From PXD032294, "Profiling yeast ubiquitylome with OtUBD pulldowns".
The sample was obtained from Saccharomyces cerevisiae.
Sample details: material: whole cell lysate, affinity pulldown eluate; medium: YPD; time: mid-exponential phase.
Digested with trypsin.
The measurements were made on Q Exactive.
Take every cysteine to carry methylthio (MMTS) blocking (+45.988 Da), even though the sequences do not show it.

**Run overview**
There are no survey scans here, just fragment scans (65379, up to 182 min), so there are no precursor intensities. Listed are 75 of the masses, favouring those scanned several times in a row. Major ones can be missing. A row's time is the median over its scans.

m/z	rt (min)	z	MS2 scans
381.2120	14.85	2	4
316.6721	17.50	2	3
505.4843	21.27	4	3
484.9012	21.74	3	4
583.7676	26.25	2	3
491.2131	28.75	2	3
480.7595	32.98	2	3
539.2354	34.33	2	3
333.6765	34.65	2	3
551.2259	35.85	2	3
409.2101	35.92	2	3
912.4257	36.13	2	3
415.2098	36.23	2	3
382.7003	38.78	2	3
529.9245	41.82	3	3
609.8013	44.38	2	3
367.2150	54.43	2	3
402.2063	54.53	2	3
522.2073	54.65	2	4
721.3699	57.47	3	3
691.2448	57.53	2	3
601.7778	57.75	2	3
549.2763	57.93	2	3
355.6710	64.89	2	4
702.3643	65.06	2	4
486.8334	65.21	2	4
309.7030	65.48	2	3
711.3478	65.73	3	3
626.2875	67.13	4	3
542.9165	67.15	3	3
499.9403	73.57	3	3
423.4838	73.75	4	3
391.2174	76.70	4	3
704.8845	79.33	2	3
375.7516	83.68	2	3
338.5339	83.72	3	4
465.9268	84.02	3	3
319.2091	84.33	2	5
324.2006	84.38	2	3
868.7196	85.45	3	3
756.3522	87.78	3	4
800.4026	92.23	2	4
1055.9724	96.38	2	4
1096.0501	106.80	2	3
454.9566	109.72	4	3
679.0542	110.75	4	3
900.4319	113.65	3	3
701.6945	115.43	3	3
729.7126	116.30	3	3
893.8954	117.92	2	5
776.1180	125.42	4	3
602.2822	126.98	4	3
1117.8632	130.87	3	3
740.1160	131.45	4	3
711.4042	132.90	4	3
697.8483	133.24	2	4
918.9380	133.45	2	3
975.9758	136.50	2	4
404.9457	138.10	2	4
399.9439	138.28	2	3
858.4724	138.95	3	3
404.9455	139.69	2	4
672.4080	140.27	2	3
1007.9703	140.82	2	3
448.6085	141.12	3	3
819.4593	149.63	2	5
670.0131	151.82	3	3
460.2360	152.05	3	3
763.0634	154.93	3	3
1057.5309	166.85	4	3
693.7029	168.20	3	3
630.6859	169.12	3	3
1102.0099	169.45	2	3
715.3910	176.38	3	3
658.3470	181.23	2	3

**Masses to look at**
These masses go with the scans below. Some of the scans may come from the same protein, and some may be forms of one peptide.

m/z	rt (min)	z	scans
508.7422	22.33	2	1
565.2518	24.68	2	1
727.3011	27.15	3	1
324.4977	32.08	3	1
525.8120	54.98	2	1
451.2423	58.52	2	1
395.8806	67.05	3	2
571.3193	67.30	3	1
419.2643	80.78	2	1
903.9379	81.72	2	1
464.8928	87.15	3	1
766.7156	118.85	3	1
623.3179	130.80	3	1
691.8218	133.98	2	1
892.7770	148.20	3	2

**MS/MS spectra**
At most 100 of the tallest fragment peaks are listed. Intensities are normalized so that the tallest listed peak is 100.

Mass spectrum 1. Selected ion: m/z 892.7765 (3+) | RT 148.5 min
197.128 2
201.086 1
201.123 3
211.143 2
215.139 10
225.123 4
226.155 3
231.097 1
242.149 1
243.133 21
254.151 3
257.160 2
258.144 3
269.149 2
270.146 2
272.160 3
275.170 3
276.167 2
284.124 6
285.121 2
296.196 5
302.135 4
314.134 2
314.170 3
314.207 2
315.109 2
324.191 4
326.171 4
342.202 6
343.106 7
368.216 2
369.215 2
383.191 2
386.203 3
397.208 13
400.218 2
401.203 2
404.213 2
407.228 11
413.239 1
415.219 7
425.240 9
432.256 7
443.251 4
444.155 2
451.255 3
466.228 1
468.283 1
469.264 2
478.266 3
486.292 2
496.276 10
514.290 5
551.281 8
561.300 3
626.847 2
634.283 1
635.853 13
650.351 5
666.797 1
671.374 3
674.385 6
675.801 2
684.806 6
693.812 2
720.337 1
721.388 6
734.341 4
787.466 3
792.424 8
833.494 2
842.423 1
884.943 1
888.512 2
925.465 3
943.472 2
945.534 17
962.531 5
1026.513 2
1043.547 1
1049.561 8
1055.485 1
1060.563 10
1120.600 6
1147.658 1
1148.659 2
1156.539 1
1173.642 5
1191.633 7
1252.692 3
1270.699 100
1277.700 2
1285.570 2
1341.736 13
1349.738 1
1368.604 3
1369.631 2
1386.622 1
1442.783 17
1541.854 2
Annotation: none
Call: no confident match

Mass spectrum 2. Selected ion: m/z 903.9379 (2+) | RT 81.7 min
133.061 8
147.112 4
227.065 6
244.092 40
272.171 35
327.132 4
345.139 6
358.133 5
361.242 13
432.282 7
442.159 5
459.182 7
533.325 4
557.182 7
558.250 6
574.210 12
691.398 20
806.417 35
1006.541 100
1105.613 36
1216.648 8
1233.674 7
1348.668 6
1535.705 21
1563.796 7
Annotation: 147.112 y1+ | 227.065 b2-NH3+ | 244.092 b2+ | 327.132 b3-H2O+ | 345.139 b3+ | 358.133 internal-NDQ | 361.242 y3+ | 432.282 y4+ | 442.159 b4-NH3+ | 459.182 b4+ | 533.325 y5+ | 557.182 b5-NH3+ | 574.210 b5+ | 691.398 y7+ | 806.417 y8+ | 1006.541 y10+ | 1105.613 y11+ | 1216.648 y12-NH3+ | 1233.674 y12+ | 1563.796 y15+
Call: DQTNDQVTVDSATATLK
Est. probability: 99%

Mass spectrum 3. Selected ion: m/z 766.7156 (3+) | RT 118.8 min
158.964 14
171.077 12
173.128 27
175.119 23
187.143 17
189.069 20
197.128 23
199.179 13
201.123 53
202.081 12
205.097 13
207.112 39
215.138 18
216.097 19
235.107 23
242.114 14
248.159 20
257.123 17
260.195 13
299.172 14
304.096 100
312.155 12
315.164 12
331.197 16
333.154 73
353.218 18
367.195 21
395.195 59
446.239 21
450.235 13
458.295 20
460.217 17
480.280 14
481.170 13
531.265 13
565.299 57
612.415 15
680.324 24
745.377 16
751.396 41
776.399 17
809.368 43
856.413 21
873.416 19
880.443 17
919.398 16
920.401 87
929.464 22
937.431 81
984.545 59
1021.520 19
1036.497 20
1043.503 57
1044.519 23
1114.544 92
Annotation: 205.097 b2+ | 248.159 y2+ | 299.172 internal-GQI | 315.164 internal-TVN | 331.197 y3-CH4SO+ | 333.154 b3+ | 395.195 y3+ | 446.239 b4+ | 460.217 y8-H2O++ | 565.299 y5+ | 680.324 y6+ | 809.368 y7+ | 920.401 y8-NH3+ | 929.464 b9-H2O+ | 937.431 y8+ | 1036.497 y9+
Call: FGQILESATVNTVQEDGIM[+15.9949]TK selected as M+1
Est. probability: 95%

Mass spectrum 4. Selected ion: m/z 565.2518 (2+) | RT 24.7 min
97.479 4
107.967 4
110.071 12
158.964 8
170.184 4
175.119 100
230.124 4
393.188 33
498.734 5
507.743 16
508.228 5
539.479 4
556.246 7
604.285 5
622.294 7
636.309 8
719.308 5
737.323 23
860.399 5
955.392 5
Annotation: none
Call: none found

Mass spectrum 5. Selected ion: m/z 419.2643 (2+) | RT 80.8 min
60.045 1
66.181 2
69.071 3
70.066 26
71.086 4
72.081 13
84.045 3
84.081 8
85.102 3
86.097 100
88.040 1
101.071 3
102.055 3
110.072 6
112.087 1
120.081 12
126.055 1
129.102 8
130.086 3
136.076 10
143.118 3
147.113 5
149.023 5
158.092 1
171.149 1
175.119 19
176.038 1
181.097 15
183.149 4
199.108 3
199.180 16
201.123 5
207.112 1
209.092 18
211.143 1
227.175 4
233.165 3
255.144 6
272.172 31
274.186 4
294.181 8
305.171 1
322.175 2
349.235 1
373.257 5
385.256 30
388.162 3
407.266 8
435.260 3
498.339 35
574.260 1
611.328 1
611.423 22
Annotation: 70.066 Imm-P | 84.045 Imm-E-H2O | 86.097 Imm-L/I | 102.055 a1+ | 112.087 Imm-R-NH3 | 158.092 y1-NH3+ | 175.119 y1+ | 183.149 internal-PI-CO | 199.108 a2+ | 199.180 internal-II-CO | 209.092 b2-H2O+ | 211.143 internal-PI | 227.175 internal-II | 255.144 y2-NH3+ | 272.172 y2+ | 322.175 b3-H2O+ | 385.256 y3+ | 435.260 b4-H2O+ | 498.339 y4+ | 611.423 y5+
Call: EPIIIPR
Est. probability: 99%

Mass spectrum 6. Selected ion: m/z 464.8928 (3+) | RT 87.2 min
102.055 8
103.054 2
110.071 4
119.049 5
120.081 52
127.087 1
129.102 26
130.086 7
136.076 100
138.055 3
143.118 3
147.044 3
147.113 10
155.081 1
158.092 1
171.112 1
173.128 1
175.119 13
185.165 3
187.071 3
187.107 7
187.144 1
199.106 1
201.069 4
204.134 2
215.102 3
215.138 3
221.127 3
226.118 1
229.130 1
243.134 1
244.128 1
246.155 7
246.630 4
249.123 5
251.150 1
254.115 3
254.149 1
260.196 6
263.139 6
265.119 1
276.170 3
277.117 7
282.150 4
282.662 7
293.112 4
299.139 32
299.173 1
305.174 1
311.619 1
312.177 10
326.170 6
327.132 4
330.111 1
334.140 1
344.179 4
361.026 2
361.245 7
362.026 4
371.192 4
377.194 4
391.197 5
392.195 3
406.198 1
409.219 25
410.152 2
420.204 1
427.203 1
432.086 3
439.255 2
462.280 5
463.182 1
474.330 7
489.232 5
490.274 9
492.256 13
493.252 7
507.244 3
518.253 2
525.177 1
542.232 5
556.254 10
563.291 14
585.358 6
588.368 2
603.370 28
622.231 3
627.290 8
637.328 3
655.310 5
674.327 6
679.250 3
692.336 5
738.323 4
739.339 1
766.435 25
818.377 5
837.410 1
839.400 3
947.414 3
Annotation: 102.055 Imm-E | 120.081 Imm-F | 136.076 Imm-Y | 158.092 y1-NH3+ | 175.119 y1+ | 229.130 y2-NH3+ | 246.155 y2+ | 276.170 b2+ | 391.197 b3+ | 392.195 y3-NH3+ | 409.219 y3+ | 492.256 y4-CH4SO+ | 556.254 y4+ | 563.291 y5-CH4SO+ | 627.290 y5+ | 637.328 b5+ | 692.336 y6-CH4SO+ | 738.323 y6-H2O+ | 837.410 b7+ | 839.400 y7-CH4SO+
Call: FKDVFEAM[+15.9949]YAR
Est. probability: 99%

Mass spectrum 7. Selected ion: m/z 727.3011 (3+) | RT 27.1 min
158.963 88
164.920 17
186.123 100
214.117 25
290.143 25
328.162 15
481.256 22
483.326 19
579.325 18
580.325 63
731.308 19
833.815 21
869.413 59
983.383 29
Annotation: 186.123 a2+ | 214.117 b2+ | 290.143 y2+ | 328.162 b3+ | 833.815 y14++ | 983.383 y17++
Call: NVNANSNSETENDNDRDDR selected as M+1
Est. probability: 60%

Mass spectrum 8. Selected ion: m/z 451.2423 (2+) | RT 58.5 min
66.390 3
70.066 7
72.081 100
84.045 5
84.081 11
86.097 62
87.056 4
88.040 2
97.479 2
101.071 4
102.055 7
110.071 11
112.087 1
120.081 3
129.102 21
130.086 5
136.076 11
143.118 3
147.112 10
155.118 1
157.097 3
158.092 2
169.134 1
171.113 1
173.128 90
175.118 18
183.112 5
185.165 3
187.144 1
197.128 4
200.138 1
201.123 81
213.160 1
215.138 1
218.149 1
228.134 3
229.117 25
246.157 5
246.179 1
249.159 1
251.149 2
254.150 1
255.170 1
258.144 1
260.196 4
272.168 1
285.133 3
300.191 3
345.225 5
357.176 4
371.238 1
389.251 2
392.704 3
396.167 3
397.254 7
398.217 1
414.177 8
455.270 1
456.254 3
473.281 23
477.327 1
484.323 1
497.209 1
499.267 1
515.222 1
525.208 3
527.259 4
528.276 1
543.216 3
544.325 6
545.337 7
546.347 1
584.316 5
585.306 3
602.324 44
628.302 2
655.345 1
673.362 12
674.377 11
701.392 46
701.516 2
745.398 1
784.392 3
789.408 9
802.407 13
Annotation: 72.081 Imm-V | 84.045 Imm-E-H2O | 84.081 Imm-K-NH3 | 86.097 Imm-L/I | 102.055 Imm-E | 110.071 Imm-H | 120.081 Imm-F | 129.102 y1-H2O+ | 130.086 y1-NH3+ | 147.112 y1+ | 201.123 a2+ | 229.117 b2+ | 251.149 internal-HL | 260.196 y2+ | 285.133 internal-FH | 392.704 y6-H2O++ | 396.167 internal-EFH-H2O | 397.254 y3+ | 398.217 internal-FHL | 414.177 internal-EFH | 527.259 internal-EFHL | 543.216 internal-EEFH | 544.325 y4+ | 655.345 y5-H2O+ | 673.362 y5+ | 784.392 y6-H2O+ | 802.407 y6+
Call: VEEFHLK
Est. probability: 99%
Probable second peptide in the scan: SLVEQVAR/2 at m/z 451.26, with 175.118 y1+ | 246.157 y2+ | 300.191 b3+ | 345.225 y3+ | 473.281 y4+ | 602.324 y5+ | 701.392 y6+

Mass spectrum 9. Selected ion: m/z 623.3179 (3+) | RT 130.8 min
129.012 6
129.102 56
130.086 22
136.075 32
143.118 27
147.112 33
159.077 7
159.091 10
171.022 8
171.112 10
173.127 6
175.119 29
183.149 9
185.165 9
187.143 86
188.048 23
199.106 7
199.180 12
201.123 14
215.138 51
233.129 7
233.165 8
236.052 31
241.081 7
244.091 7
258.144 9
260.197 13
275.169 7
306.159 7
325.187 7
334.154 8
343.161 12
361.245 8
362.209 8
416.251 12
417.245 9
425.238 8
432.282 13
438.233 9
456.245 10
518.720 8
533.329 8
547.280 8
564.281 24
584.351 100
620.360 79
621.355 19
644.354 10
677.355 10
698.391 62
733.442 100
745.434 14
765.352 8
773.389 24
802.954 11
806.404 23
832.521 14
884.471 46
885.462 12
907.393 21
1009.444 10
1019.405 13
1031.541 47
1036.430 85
Annotation: 129.102 y1-H2O+ | 130.086 y1-NH3+ | 136.075 Imm-Y | 147.112 y1+ | 236.052 a2+ | 260.197 y2+ | 325.187 internal-PLN | 343.161 internal-NEV | 361.245 y3+ | 432.282 y4+ | 456.245 internal-LNEV | 518.720 b8++ | 533.329 y5+ | 620.360 y6+ | 733.442 y7+ | 802.954 y14++ | 832.521 y8+ | 907.393 b7+ | 1019.405 b8-NH3+ | 1036.430 b8+
Call: NCYRPLNEVLSTATLK
Est. probability: 99%

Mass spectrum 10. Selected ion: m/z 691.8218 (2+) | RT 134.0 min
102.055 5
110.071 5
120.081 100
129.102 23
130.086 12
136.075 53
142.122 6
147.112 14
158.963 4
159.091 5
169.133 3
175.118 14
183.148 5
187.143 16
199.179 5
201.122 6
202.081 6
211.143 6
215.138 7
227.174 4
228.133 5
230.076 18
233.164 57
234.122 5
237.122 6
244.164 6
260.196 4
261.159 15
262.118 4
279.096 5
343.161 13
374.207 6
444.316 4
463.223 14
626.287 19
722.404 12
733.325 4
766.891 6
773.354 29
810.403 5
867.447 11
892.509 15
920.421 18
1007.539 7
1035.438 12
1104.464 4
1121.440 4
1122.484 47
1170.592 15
Annotation: 120.081 Imm-F | 136.075 Imm-Y | 175.118 y1+ | 201.122 internal-LS | 202.081 internal-SN | 233.164 a2+ | 261.159 b2+ | 463.223 b4+ | 626.287 y5+ | 773.354 y6+ | 920.421 b7+ | 1035.438 y8+ | 1104.464 b9-NH3+ | 1122.484 y9+
Call: FLSDFFYSNSR
Est. probability: 99%

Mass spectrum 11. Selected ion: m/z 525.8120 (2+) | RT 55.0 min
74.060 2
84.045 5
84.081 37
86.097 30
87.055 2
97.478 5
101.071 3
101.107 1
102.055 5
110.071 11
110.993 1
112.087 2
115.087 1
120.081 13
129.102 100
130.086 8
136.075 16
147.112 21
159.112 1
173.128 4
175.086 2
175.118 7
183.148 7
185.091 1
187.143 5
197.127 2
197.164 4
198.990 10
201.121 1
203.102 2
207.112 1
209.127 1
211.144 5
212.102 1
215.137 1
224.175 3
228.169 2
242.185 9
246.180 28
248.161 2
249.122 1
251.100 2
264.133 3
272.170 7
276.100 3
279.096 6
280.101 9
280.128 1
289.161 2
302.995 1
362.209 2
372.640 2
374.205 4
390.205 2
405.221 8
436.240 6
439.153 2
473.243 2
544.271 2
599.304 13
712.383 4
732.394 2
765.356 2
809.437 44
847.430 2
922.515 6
Annotation: 74.060 Imm-T | 84.081 Imm-K-NH3 | 86.097 Imm-L/I | 101.107 a1+ | 129.102 y1-H2O+ | 130.086 y1-NH3+ | 136.075 Imm-Y | 147.112 y1+ | 224.175 b2-H2O+ | 242.185 b2+ | 248.161 y2+ | 374.205 internal-PLY | 405.221 y7++ | 436.240 y4+ | 599.304 y5+ | 712.383 y6+ | 809.437 y7+ | 922.515 y8+
Call: KLPLYSTTK
Est. probability: 99%

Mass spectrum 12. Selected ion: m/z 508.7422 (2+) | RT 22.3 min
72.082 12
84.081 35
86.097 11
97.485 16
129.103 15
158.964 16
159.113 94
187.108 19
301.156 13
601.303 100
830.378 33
Annotation: 72.082 Imm-V | 159.113 a2+ | 187.108 b2+ | 301.156 b3+ | 601.303 y5+ | 830.378 y7+
Call: SVNDPSQNR
Est. probability: 90%

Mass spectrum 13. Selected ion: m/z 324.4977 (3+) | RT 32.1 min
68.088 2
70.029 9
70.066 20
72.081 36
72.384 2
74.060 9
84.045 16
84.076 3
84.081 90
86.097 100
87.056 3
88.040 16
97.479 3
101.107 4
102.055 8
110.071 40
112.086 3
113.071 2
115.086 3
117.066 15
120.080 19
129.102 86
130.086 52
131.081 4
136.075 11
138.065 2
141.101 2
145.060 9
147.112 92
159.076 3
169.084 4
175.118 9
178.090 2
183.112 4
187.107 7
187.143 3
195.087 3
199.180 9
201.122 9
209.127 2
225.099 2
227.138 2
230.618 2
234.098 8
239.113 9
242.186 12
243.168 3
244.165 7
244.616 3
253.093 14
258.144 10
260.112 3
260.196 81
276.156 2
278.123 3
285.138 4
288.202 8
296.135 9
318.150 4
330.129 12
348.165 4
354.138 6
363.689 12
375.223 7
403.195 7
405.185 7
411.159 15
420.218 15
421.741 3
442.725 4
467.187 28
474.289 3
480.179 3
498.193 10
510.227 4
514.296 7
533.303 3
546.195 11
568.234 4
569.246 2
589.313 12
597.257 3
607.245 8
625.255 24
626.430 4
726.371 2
Annotation: 72.081 Imm-V | 74.060 y1++ | 84.081 Imm-K-NH3 | 86.097 Imm-L/I | 88.040 Imm-D | 101.107 Imm-K | 110.071 Imm-H | 117.066 a2+ | 129.102 y1-H2O+ | 130.086 y1-NH3+ | 131.081 internal-GT-CO | 145.060 b2+ | 147.112 y1+ | 159.076 internal-GT | 225.099 internal-HD-CO | 239.113 internal-TH | 242.186 y2-H2O+ | 243.168 y2-NH3+ | 253.093 internal-HD | 260.196 y2+ | 278.123 internal-GTH-H2O | 296.135 internal-GTH | 330.129 internal-DVD | 354.138 internal-THD | 363.689 y6++ | 375.223 y3+ | 411.159 internal-GTHD | 442.725 y8++ | 467.187 internal-HDVD | 474.289 y4+ | 480.179 b5-H2O+ | 498.193 b5+ | 589.313 y5+ | 597.257 b6+ | 726.371 y6+
Call: SGTHDVDLK
Est. probability: 99%

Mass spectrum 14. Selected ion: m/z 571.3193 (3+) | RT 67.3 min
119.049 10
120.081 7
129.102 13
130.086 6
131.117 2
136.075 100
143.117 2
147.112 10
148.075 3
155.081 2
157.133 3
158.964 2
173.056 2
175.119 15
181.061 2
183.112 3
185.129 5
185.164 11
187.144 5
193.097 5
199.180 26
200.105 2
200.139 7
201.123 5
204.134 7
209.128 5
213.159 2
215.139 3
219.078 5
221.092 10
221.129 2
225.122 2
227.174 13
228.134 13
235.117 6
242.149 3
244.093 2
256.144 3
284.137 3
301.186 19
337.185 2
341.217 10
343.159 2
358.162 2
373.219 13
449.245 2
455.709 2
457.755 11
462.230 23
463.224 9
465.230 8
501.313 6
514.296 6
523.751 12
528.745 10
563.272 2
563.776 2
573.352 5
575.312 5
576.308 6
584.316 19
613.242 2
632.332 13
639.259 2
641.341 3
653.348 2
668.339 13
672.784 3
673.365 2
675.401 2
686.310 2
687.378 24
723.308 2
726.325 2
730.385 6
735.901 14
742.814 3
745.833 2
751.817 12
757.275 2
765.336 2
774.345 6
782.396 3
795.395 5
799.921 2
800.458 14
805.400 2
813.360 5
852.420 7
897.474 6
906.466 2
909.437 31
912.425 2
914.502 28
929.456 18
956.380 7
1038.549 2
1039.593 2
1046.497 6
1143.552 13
Annotation: 175.119 y1+ | 225.122 b2-NH3+ | 242.149 b2+ | 301.186 a3+ | 337.185 y6++ | 463.224 y4+ | 576.308 y5+ | 673.365 y6+ | 730.385 y7+ | 735.901 y14++ | 799.921 y15++ | 1039.593 b10+
Call: LQSVRPTTVGPISSNR
Est. probability: 90%

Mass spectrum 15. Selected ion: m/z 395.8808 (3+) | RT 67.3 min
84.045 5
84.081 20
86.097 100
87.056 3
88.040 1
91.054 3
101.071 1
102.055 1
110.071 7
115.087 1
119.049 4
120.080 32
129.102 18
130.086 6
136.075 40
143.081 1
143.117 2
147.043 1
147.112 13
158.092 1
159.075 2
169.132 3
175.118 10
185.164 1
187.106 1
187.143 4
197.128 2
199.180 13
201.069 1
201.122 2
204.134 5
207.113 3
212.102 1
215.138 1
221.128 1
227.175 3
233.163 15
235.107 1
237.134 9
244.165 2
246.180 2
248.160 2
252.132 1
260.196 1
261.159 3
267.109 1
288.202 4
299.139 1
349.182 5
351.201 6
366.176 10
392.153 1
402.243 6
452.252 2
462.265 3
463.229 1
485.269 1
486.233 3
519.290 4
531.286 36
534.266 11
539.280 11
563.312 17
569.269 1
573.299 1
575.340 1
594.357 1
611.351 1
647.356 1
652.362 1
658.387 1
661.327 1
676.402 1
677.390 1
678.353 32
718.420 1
Annotation: 84.045 Imm-E-H2O | 84.081 Imm-K-NH3 | 86.097 Imm-L/I | 102.055 Imm-E | 110.071 Imm-H | 120.080 Imm-F | 129.102 y1-H2O+ | 130.086 y1-NH3+ | 147.112 y1+ | 187.106 y2-NH3+ | 201.122 internal-IS | 204.134 y2+ | 237.134 b2+ | 267.109 internal-HE | 351.201 y3+ | 366.176 b3+ | 452.252 y4+ | 463.229 b4+ | 534.266 b5+ | 539.280 y5+ | 647.356 b6+ | 652.362 y6+
Call: VHEPAISTFGK
Est. probability: 99%

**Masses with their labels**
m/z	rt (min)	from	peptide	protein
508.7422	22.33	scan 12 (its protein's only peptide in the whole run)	SVNDPSQNR	RPC37 (rests on one peptide)
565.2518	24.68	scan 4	not assigned	-
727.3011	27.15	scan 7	NVNANSNSETENDNDRDDR selected as M+1 (uncertain)	YSP2, if the peptide is right
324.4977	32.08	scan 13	SGTHDVDLK	IDP2
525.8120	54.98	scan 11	KLPLYSTTK	IDP2
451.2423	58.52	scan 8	VEEFHLK	IDP2
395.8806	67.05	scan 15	VHEPAISTFGK	YSP2
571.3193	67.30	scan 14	LQSVRPTTVGPISSNR	AOS1
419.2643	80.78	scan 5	EPIIIPR	IDP2
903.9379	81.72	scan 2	DQTNDQVTVDSATATLK	IDP2
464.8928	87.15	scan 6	FKDVFEAM[+15.9949]YAR	IDP2
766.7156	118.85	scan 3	FGQILESATVNTVQEDGIM[+15.9949]TK selected as M+1	IDP2
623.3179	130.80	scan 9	NCYRPLNEVLSTATLK	AOS1
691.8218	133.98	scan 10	FLSDFFYSNSR	PCL6 (or a close relative)
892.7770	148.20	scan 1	not assigned	-

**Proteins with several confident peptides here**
- Scans 2, 3, 5, 6, 8, 11 and 13: 7 peptides of Isocitrate dehydrogenase [NADP] cytoplasmic (IDP2, P41939). These scans cover residues 50-66, 83-89, 110-116, 160-168, 204-212, 223-233 and 355-375 of its 412 residues.
- Scans 9 and 14: 2 peptides of DNA damage tolerance protein RHC31 (AOS1, Q06624). These scans cover residues 176-191 and 216-231 of its 347 residues.